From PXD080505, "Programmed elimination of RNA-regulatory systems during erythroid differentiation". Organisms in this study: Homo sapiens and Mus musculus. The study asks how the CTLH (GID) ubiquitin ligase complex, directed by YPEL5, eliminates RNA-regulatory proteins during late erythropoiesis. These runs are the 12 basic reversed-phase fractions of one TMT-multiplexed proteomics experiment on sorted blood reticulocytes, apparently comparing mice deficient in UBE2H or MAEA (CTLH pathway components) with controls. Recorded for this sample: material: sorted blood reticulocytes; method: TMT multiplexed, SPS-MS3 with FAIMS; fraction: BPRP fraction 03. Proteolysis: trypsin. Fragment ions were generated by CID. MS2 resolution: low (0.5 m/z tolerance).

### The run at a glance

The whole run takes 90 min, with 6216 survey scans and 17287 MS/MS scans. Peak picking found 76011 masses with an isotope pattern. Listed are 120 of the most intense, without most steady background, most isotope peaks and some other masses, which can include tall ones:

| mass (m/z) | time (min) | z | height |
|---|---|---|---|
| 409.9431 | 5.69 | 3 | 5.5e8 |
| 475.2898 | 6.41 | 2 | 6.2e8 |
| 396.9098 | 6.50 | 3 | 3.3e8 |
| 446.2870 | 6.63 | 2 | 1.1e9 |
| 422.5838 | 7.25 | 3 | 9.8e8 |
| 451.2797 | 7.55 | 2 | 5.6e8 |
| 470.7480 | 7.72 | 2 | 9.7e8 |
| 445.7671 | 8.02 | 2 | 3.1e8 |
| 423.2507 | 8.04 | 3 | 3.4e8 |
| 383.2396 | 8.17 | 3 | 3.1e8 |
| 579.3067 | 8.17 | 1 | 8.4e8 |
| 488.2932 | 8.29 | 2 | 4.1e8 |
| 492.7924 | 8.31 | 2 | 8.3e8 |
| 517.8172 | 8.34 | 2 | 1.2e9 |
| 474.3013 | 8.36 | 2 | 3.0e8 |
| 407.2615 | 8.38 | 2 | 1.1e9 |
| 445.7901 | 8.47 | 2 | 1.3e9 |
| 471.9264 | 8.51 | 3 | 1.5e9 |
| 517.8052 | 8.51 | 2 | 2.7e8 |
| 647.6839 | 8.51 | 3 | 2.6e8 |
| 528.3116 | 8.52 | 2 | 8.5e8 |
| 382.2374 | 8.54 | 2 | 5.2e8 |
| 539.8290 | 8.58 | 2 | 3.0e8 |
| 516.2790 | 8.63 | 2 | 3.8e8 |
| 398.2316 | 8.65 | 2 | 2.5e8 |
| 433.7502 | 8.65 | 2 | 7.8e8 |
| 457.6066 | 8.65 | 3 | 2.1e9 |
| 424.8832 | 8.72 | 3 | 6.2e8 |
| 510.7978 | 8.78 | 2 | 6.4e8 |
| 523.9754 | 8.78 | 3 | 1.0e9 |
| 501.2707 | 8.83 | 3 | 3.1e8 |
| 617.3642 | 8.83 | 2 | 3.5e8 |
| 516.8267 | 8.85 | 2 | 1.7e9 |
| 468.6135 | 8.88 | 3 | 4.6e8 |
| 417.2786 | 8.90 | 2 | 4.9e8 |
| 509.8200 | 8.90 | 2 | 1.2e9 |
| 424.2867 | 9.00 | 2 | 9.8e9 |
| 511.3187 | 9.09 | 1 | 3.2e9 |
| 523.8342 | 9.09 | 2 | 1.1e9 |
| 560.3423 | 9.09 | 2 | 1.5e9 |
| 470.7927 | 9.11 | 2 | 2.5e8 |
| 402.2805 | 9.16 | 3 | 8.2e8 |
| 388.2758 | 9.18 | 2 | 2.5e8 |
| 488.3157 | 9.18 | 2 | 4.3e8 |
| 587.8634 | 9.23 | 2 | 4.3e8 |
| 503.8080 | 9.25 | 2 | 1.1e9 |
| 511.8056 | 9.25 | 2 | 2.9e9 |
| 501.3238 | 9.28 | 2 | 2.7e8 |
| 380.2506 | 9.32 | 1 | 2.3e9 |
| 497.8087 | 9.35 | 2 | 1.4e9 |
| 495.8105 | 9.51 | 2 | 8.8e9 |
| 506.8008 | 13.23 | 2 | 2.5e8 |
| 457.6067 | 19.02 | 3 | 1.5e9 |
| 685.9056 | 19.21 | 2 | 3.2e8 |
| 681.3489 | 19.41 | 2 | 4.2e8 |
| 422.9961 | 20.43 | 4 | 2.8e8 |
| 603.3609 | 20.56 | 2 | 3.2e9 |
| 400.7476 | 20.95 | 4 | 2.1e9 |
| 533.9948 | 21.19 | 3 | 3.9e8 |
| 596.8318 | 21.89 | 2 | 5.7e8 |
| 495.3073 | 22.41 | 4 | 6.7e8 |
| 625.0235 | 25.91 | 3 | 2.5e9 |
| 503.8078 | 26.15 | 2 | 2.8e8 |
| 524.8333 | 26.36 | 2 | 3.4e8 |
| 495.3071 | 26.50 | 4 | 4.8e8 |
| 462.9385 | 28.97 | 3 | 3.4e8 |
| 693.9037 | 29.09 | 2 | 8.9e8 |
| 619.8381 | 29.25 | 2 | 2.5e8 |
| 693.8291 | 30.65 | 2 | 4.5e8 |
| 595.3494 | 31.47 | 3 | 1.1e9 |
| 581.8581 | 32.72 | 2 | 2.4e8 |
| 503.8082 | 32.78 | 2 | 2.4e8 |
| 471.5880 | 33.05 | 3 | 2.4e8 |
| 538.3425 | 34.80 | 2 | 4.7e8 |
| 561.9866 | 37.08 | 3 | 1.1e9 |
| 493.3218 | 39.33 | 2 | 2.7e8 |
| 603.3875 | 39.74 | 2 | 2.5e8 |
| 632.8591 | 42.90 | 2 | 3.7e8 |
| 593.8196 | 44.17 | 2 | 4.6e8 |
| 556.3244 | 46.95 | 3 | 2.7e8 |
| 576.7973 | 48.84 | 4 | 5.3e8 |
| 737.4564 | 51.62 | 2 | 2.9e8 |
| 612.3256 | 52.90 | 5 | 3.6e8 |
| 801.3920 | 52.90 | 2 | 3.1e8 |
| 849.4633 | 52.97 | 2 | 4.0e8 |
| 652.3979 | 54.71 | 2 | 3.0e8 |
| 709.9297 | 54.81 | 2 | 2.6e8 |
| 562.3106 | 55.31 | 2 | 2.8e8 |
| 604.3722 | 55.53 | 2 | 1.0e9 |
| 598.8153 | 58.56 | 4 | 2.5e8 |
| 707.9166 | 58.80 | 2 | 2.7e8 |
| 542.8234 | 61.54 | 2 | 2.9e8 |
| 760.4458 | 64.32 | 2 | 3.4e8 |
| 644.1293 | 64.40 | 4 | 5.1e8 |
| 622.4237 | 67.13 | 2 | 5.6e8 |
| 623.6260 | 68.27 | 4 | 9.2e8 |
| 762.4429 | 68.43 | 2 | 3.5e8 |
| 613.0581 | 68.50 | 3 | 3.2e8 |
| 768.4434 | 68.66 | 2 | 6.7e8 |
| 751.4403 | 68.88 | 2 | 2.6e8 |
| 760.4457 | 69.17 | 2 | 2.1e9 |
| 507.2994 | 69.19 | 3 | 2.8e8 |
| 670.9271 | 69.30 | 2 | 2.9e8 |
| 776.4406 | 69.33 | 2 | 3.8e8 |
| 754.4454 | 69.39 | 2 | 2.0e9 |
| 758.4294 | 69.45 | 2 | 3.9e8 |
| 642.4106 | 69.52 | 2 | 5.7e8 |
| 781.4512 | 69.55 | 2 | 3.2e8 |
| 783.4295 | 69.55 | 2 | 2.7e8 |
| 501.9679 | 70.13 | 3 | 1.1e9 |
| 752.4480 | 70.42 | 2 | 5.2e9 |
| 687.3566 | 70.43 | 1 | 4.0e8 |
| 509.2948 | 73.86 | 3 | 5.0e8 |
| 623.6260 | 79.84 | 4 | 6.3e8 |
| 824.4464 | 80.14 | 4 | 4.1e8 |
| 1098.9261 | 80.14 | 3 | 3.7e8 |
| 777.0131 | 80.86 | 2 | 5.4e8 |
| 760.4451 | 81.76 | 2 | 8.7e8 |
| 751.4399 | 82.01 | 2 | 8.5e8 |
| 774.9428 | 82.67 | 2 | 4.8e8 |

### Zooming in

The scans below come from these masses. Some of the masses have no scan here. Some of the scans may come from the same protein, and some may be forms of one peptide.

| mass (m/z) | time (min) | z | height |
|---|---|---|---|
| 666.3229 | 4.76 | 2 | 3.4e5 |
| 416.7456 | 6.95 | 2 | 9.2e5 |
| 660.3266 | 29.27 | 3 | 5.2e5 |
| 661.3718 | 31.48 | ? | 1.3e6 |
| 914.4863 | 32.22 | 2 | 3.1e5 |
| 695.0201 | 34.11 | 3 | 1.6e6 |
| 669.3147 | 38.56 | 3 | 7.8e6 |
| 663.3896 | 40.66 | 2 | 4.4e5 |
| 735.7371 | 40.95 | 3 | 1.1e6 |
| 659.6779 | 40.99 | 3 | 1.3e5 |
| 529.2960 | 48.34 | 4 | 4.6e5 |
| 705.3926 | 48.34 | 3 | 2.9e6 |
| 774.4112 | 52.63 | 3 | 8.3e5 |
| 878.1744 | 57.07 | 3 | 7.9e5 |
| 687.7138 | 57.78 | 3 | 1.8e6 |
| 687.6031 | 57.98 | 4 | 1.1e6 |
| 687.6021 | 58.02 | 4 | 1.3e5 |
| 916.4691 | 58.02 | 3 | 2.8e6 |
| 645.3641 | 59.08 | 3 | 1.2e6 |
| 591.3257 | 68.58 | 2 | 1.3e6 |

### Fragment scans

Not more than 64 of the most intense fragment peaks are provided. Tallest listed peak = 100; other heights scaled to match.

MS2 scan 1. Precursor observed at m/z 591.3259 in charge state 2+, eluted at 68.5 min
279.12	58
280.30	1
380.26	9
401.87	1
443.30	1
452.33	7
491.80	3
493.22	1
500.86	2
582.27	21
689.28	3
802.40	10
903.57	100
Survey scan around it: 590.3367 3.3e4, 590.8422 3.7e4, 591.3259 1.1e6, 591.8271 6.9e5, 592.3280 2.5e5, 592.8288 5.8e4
Annotation: 279.12 = y2, 380.26 = y3, 689.28 = b5, 802.40 = b6, 903.57 = b7, 582.27 = parent-H2O^2+
Peptide: (+229.16)-SLAGMLTPY (confidence 99%)

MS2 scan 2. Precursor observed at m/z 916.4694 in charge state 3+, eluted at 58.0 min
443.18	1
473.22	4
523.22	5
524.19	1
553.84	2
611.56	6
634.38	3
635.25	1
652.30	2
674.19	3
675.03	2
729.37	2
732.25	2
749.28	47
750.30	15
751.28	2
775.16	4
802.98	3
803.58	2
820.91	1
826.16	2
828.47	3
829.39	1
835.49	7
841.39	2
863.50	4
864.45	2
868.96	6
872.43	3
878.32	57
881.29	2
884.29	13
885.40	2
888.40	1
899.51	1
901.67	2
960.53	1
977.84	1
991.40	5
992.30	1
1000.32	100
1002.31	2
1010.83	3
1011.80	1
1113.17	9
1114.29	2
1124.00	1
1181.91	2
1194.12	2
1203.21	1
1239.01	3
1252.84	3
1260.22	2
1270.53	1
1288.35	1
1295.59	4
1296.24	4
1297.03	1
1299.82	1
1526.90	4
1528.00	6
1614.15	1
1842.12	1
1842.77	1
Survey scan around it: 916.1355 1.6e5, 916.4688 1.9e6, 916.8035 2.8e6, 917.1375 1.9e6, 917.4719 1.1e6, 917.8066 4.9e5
Annotation: 652.30 = y6, 749.28 = y7, 611.56 = y9^2+, 828.47 = b7, 1526.90 = b13, 1000.32 = b15^2+, 1252.84 = b20^2+, 878.32 = b21^3+, 634.38 = y6-H2O, 1194.12 = b19-H2O^2+, 635.25 = y6-H2O 13C, 829.39 = b7 13C
Peptide: (+229.16)-GVNTGAVGSYIYDK(+229.16)DPEGTVQP + a sodium ion in place of a proton (+21.982 Da) (site open) (confidence 90%)

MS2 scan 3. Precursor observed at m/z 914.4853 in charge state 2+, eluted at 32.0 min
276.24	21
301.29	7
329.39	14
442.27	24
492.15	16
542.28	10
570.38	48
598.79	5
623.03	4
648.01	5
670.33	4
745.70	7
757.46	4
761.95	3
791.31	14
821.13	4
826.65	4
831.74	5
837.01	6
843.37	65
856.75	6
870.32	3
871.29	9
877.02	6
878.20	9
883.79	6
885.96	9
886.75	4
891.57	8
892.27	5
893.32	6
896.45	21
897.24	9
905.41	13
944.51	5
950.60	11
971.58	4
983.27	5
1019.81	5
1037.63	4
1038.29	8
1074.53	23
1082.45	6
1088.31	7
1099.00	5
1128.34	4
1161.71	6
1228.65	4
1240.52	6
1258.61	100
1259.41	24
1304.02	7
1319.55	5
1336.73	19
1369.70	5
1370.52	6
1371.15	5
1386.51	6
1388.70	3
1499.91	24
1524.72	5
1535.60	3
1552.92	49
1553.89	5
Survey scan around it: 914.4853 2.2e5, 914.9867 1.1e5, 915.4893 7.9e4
Annotation: 276.24 = y2, 492.15 = y4, 791.31 = y7, 878.20 = y8, 1074.53 = y10, 1161.71 = y11, 1258.61 = y12, 1499.91 = y14, 329.39 = b1, 442.27 = b2, 570.38 = b3, 950.60 = b7, 1037.63 = b8, 1336.73 = b11, 1552.92 = b13, 1240.52 = y12-H2O, 1369.70 = y13-NH3, 1019.81 = b8-H2O, 301.29 = a1, 542.28 = a3, 905.41 = parent-H2O^2+, 1259.41 = y12 13C, 1553.89 = b13 13C
Peptide: (+229.16)-VLQPSPVSPSDTDTR (confidence 99%)

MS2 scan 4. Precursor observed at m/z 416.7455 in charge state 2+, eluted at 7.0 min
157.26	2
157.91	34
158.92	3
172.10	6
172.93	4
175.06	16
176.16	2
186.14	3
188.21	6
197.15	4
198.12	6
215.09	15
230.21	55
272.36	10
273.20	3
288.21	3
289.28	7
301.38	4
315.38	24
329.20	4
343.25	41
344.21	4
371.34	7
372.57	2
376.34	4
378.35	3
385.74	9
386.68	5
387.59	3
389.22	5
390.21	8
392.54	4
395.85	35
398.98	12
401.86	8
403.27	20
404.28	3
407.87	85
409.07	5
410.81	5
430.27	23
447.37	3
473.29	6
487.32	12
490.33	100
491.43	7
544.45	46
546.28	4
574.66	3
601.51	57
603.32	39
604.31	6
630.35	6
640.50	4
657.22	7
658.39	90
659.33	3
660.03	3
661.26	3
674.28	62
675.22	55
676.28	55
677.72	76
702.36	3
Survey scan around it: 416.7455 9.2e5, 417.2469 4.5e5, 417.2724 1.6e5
Annotation: 175.06 = y1, 289.28 = y3, 403.27 = y5, 490.33 = y6, 343.25 = b1, 430.27 = b2, 487.32 = b3, 544.45 = b4, 601.51 = b5, 658.39 = b6, 215.09 = y2-NH3, 329.20 = y4-NH3, 315.38 = a1, 630.35 = a6, 407.87 = parent-H2O^2+, 404.28 = y5 13C, 491.43 = y6 13C, 659.33 = b6 13C
Peptide: (+229.16)-LSGGGGR (confidence 95%)

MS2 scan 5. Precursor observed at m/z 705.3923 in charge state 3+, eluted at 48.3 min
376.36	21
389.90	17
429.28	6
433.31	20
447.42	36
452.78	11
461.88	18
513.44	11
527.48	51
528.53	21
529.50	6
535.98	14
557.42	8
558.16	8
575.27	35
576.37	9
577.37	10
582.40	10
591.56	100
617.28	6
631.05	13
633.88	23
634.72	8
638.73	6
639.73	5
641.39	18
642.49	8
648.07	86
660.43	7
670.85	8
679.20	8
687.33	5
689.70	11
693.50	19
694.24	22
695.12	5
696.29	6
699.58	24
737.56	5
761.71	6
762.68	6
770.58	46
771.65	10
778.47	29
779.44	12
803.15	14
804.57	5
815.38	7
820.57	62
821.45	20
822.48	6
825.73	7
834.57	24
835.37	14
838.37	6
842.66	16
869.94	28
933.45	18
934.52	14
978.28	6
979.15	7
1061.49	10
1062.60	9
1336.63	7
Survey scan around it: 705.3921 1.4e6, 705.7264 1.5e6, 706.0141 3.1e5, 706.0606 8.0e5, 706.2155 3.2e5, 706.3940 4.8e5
Annotation: 376.36 = y1, 447.42 = y2, 575.27 = y3, 820.57 = y5, 933.45 = y6, 1061.49 = y7, 1336.63 = y10, 737.56 = y11^2+, 429.28 = b3, 641.39 = b5, 778.47 = b6, 389.90 = b6^2+, 433.31 = b7^2+, 461.88 = b8^2+, 527.48 = b9^2+, 591.56 = b10^2+, 648.07 = b11^2+, 770.58 = b13^2+, 557.42 = y3-H2O, 452.78 = b8-H2O^2+, 582.40 = b10-H2O^2+, 834.57 = b14^2+ or y13-H2O^2+, 699.58 = parent-H2O^3+, 576.37 = y3 13C, 642.49 = b5 13C, 779.44 = b6 13C, 821.45 = y5 13C, 934.52 = y6 13C
Peptide: (+229.16)-AGAVLHSGMQINMQAK(+229.16) (confidence 99%)

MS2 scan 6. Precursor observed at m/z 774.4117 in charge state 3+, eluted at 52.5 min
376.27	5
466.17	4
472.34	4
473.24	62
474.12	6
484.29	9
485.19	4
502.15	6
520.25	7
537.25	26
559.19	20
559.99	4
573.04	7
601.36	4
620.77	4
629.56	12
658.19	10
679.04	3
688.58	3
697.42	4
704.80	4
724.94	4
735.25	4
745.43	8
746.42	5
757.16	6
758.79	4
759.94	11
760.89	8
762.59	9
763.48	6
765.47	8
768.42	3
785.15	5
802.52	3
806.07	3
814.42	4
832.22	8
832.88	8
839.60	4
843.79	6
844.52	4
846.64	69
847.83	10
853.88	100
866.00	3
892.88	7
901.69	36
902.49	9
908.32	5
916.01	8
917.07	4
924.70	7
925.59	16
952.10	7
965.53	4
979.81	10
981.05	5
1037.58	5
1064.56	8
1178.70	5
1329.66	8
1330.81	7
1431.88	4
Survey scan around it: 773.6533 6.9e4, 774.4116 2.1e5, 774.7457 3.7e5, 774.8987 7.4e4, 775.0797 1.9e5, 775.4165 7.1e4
Annotation: 376.27 = y1, 473.24 = y2, 601.36 = y3, 658.19 = y4, 745.43 = y5, 629.56 = y10^2+, 679.04 = y11^2+, 901.69 = y15^2+, 952.10 = y16^2+, 520.25 = b5, 802.52 = b8, 965.53 = b9, 1064.56 = b10, 724.94 = b14^2+, 832.22 = b16^2+, 502.15 = b5-H2O, 916.01 = b18-H2O^2+, 474.12 = y2 13C, 746.42 = y5 13C
Peptide: ESTTTPGQYVLTGLQSGQPK(+229.16) (confidence 99%)

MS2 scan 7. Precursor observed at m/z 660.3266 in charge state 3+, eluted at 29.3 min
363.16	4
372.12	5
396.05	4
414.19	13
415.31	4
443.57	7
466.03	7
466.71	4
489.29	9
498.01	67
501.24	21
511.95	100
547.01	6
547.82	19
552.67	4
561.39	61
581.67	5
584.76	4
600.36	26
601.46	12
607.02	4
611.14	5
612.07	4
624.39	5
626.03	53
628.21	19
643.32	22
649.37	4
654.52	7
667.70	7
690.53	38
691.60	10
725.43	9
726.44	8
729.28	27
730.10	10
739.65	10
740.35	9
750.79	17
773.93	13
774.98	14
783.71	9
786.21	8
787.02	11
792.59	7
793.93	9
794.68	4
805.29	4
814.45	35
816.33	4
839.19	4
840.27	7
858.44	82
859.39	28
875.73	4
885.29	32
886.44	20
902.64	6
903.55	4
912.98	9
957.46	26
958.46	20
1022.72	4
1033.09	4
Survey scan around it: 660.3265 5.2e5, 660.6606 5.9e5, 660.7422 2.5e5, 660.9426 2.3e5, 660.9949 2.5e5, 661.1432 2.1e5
Annotation: 414.19 = y4, 501.24 = y5, 600.36 = y6, 729.28 = y7, 858.44 = y8, 957.46 = y9, 547.82 = y10^2+, 628.21 = y11^2+, 793.93 = y14^2+, 725.43 = b4, 885.29 = b5, 511.95 = b6^2+, 561.39 = b7^2+, 626.03 = b8^2+, 690.53 = b9^2+, 783.71 = b11^2+, 415.31 = y4 13C, 601.46 = y6 13C, 730.10 = y7 13C, 859.39 = y8 13C, 886.44 = b5 13C, 958.46 = y9 13C
Peptide: (+229.16)-YFANC(+57.02)HVEEVSPAAR (confidence 99%)

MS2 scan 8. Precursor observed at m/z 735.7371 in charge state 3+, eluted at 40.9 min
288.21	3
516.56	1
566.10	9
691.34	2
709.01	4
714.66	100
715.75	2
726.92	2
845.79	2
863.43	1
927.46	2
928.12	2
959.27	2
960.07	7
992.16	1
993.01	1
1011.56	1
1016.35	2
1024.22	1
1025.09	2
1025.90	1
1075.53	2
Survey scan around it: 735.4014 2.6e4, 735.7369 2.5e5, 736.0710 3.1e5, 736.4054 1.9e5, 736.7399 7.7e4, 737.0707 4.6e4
Annotation: 288.21 = y2, 566.10 = y7^2+, 709.01 = y10^2+, 1075.53 = b8, 1016.35 = b14^2+
Peptide: (+229.16)-GEM(+15.99)LLNGDK(+229.16)QEVEIR (confidence 90%)

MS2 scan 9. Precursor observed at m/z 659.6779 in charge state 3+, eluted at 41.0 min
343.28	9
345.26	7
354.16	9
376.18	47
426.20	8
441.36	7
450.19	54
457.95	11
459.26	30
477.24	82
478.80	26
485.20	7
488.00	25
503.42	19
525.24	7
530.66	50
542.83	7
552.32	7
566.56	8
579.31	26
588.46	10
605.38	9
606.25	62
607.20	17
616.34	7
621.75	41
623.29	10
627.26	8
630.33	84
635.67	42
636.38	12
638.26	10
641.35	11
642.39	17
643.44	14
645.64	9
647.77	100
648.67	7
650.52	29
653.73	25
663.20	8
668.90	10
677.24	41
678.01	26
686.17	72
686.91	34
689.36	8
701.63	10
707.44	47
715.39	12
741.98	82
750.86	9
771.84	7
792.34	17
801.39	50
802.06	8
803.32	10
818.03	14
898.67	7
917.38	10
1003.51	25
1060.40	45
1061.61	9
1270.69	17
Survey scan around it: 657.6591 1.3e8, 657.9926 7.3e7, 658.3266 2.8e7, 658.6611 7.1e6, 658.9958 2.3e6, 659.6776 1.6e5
Annotation: 376.18 = y1, 477.24 = y2, 606.25 = y3, 707.44 = y4, 354.16 = y4^2+, 917.38 = y6, 459.26 = y6^2+, 488.00 = y7^2+, 552.32 = y8^2+, 818.03 = y12^2+, 343.28 = b1, 503.42 = b2, 715.39 = b4, 1003.51 = b6, 1060.40 = b7, 530.66 = b7^2+, 579.31 = b8^2+, 1270.69 = b9, 635.67 = b9^2+, 686.17 = b10^2+, 750.86 = b11^2+, 801.39 = b12^2+, 803.32 = y5-NH3, 478.80 = y7-H2O^2+, 542.83 = y8-H2O^2+, 485.20 = b2-H2O, 677.24 = b10-H2O^2+, 741.98 = b11-H2O^2+, 792.34 = b12-H2O^2+, 653.73 = parent-H2O^3+, 607.20 = y3 13C
Peptide: (+229.16)-IC(+57.02)PDC(+57.02)QGPLTETK(+229.16) (confidence 99%)

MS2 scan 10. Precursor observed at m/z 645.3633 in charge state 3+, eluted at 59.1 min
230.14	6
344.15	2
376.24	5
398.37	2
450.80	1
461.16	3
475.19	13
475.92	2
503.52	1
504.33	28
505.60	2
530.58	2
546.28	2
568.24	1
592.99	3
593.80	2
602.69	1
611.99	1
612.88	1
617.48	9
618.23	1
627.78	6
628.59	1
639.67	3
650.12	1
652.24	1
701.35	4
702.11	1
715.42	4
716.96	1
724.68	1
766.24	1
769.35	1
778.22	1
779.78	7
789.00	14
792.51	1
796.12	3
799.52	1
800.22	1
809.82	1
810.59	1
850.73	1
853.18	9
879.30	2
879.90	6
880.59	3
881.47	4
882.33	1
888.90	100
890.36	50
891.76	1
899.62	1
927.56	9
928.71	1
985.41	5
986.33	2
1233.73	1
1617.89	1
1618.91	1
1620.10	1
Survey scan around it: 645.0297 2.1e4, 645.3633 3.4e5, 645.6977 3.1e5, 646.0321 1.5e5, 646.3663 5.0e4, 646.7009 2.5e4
Annotation: 376.24 = y1, 985.41 = y5, 617.48 = y7^2+, 796.12 = y8^2+, 344.15 = b1, 701.35 = b2, 475.19 = b4^2+, 715.42 = b7^2+, 779.78 = b8^2+, 639.67 = parent-H2O^3+, 986.33 = y5 13C
Peptide: (+229.16)-NK(+229.16)PEWFFEK(+229.16), carrying a sodium ion in place of a proton (+21.982 Da) at an undetermined site (confidence 40%)

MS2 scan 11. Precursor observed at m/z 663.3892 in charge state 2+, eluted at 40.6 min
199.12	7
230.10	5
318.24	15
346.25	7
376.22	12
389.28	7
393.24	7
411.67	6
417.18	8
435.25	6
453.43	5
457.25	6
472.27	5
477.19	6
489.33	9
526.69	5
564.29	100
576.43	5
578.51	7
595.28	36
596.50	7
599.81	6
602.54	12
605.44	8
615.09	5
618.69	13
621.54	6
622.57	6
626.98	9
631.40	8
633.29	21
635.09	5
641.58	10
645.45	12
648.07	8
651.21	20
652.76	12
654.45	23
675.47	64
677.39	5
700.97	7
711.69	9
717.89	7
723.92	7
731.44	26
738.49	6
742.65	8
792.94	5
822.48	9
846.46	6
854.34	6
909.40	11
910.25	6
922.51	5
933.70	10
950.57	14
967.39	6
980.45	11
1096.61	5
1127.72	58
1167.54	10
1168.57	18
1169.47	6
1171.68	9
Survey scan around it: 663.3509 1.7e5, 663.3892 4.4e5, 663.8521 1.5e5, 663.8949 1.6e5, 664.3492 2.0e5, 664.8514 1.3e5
Annotation: 376.22 = y1, 489.33 = y2, 602.54 = y3, 731.44 = y4, 846.46 = y5, 933.70 = y6, 393.24 = b1, 595.28 = b3, 950.57 = b6, 472.27 = y2-NH3, 922.51 = a6, 654.45 = parent-H2O^2+
Peptide: (+229.16)-YSDELLK(+229.16) (confidence 99%)

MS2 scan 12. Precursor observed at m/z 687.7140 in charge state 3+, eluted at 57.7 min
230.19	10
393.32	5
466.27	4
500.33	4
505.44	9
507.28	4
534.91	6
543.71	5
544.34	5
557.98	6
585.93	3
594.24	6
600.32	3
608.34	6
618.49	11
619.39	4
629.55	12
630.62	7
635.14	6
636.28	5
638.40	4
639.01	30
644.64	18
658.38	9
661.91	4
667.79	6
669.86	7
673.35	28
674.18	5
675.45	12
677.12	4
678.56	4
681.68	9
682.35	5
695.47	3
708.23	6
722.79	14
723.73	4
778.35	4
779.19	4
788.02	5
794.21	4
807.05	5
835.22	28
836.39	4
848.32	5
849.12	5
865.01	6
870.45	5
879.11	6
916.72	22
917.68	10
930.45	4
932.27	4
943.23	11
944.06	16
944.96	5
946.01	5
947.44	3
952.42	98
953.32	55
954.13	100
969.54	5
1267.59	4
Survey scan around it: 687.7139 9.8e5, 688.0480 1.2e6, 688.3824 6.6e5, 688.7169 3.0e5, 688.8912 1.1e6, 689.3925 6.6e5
Annotation: 505.44 = y2, 618.49 = y3, 870.45 = y5, 969.54 = y6, 534.91 = y7^2+, 835.22 = y15^2+, 393.32 = b1, 507.28 = b3, 594.24 = b4, 695.47 = b5, 722.79 = b13^2+, 681.68 = parent-H2O^3+, 619.39 = y3 13C
Peptide: (+229.16)-YGGSTVAAGVVTEIK(+229.16)E and a sodium ion in place of a proton (+21.982 Da), position not fixed by the fragments (confidence 90%)

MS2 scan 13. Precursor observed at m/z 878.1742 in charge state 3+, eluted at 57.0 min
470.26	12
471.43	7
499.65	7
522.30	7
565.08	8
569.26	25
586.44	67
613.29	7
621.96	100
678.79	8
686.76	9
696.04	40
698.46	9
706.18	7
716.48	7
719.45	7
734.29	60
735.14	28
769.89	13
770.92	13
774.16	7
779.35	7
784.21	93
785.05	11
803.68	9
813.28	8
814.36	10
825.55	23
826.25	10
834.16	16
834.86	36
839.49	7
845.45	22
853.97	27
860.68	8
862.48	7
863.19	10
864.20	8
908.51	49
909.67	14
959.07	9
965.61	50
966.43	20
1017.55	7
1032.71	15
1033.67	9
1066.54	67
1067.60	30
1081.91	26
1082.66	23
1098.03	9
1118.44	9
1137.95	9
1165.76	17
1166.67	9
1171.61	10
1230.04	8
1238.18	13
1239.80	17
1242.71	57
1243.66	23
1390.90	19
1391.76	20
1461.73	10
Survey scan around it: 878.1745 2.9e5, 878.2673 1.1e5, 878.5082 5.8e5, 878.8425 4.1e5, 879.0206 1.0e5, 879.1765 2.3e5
Annotation: 470.26 = y4, 569.26 = y5, 698.46 = y6, 908.51 = y8, 965.61 = y9, 1066.54 = y10, 1165.76 = y11, 1390.90 = y13, 696.04 = y13^2+, 1461.73 = y14, 1137.95 = y19^2+, 716.48 = b2, 1171.61 = b6, 586.44 = b6^2+, 1242.71 = b7, 621.96 = b7^2+, 734.29 = b9^2+, 784.21 = b10^2+, 834.86 = b11^2+, 863.19 = b12^2+, 1032.71 = b15^2+, 1230.04 = b19^2+, 825.55 = b11-H2O^2+, 853.97 = b12-H2O^2+, 959.07 = y18^2+ or b14-H2O^2+, 909.67 = y8 13C, 966.43 = y9 13C, 1067.60 = y10 13C, 1166.67 = y11 13C, 1243.66 = b7 13C, 1391.76 = y13 13C
Peptide: (+229.16)-EK(+229.16)PQTEAPQVTGPIEVPVVR (confidence 99%)

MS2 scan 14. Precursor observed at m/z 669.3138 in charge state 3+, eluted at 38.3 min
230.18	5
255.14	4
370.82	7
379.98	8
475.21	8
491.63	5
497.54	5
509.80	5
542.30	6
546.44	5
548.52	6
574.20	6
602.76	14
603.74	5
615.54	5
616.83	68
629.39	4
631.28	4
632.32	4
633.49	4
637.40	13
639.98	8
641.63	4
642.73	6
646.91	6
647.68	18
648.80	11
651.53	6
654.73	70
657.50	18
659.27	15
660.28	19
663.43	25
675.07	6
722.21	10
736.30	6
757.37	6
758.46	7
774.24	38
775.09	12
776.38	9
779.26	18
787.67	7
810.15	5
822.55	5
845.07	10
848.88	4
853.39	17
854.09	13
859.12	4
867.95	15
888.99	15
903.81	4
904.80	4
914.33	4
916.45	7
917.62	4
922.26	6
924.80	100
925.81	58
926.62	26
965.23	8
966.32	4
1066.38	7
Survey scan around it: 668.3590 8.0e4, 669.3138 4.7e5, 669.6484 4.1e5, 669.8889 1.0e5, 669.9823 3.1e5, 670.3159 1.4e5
Annotation: 774.24 = y6, 491.63 = y8^2+, 542.30 = y9^2+, 853.39 = y15^2+, 475.21 = b3, 574.20 = b4, 776.38 = b6, 616.83 = b10^2+, 722.21 = b12^2+, 867.95 = b14^2+, 916.45 = b15^2+, 255.14 = y2-NH3, 659.27 = y5-H2O, 660.28 = y5-NH3, 663.43 = parent-H2O^3+, 775.09 = y6 13C
Peptide: (+229.16)-ASSVTTFTGEPNMC(+57.02)PR + a sodium ion in place of a proton (+21.982 Da) (site open) (confidence 90%)

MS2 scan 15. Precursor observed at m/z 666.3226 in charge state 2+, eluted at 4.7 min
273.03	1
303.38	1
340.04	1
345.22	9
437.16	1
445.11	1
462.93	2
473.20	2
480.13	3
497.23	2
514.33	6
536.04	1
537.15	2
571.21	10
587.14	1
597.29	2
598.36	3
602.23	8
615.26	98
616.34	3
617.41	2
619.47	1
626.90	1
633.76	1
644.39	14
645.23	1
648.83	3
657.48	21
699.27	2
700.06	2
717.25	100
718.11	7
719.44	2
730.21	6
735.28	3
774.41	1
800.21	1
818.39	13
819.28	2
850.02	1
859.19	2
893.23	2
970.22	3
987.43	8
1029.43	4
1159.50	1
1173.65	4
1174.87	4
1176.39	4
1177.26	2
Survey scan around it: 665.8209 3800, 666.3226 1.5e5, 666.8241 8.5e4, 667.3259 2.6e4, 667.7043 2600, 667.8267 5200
Annotation: 514.33 = y4, 615.26 = y5, 730.21 = y6, 987.43 = y8, 345.22 = b1, 602.23 = b3, 717.25 = b4, 818.39 = b5, 1029.43 = b7, 497.23 = y4-NH3, 598.36 = y5-NH3, 699.27 = b4-H2O, 657.48 = parent-H2O^2+, 616.34 = y5 13C, 718.11 = b4 13C, 819.28 = b5 13C
Peptide: (+229.16)-DQEDTPNQR (confidence 99%)

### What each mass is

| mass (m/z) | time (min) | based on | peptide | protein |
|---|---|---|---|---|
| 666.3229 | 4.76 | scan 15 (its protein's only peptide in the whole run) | (+229.16)-DQEDTPNQR | Tut7 (rests on one peptide) |
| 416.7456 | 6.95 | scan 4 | (+229.16)-LSGGGGR | Shc1 (or a close relative) |
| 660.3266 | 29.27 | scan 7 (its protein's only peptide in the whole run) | (+229.16)-YFANC(+57.02)HVEEVSPAAR | Dhrs13 (rests on one peptide) |
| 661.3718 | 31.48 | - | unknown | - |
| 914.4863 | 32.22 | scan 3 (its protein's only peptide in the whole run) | (+229.16)-VLQPSPVSPSDTDTR | Gemin4 (rests on one peptide) |
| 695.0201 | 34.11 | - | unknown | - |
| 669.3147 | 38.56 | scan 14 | (+229.16)-ASSVTTFTGEPNMC(+57.02)PR with a sodium ion in place of a proton (+21.982 Da); the site is not settled | Crip2 |
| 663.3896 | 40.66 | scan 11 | (+229.16)-YSDELLK(+229.16) | QNG1 |
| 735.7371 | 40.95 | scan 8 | (+229.16)-GEM(+15.99)LLNGDK(+229.16)QEVEIR | QNG1 |
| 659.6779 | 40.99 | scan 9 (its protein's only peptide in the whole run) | (+229.16)-IC(+57.02)PDC(+57.02)QGPLTETK(+229.16) | Pars2 (rests on one peptide) |
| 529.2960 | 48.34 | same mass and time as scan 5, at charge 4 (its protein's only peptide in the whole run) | (+229.16)-AGAVLHSGMQINMQAK(+229.16) | Map3k20 (rests on one peptide) |
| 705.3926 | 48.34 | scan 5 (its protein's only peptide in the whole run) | (+229.16)-AGAVLHSGMQINMQAK(+229.16) | Map3k20 (rests on one peptide) |
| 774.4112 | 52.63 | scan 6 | ESTTTPGQYVLTGLQSGQPK(+229.16) | Shc1 |
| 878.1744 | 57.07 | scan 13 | (+229.16)-EK(+229.16)PQTEAPQVTGPIEVPVVR | Crip2 |
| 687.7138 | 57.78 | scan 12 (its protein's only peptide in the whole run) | (+229.16)-YGGSTVAAGVVTEIK(+229.16)E plus a sodium ion in place of a proton (+21.982 Da), site not determined | Hbs1l (rests on one peptide) |
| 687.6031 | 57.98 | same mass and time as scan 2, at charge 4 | (+229.16)-GVNTGAVGSYIYDK(+229.16)DPEGTVQP with a sodium ion in place of a proton (+21.982 Da) (unlocalised) | Crip2 |
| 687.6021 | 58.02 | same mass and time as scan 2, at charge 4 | (+229.16)-GVNTGAVGSYIYDK(+229.16)DPEGTVQP, carrying a sodium ion in place of a proton (+21.982 Da) at an undetermined site | Crip2 |
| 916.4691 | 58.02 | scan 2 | (+229.16)-GVNTGAVGSYIYDK(+229.16)DPEGTVQP with a sodium ion in place of a proton (+21.982 Da); the site is not settled | Crip2 |
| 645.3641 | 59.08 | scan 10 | (+229.16)-NK(+229.16)PEWFFEK(+229.16) + a sodium ion in place of a proton (+21.982 Da) (site open) (only a guess) | Gsto1, if the peptide is right |
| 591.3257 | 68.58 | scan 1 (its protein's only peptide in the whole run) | (+229.16)-SLAGMLTPY | Dnajc13 (rests on one peptide) |

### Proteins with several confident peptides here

- Scans 2, 13 and 14: 3 peptides of Cysteine-rich protein 2 (Crip2, Q9DCT8). These scans cover residues 78-97, 113-128 and 187-208 of its 208 residues.
- Scans 4 and 6: 2 peptides of SHC-transforming protein 1 (Shc1, P98083). These scans cover residues 114-120 and 508-527 of its 579 residues. 1 of the peptides could also come from a close relative.
- Scans 8 and 11: 2 peptides of Queuosine 5'-phosphate N-glycosylase/hydrolase (QNG1, G3X8U3). These scans cover residues 252-258 and 263-277 of its 338 residues.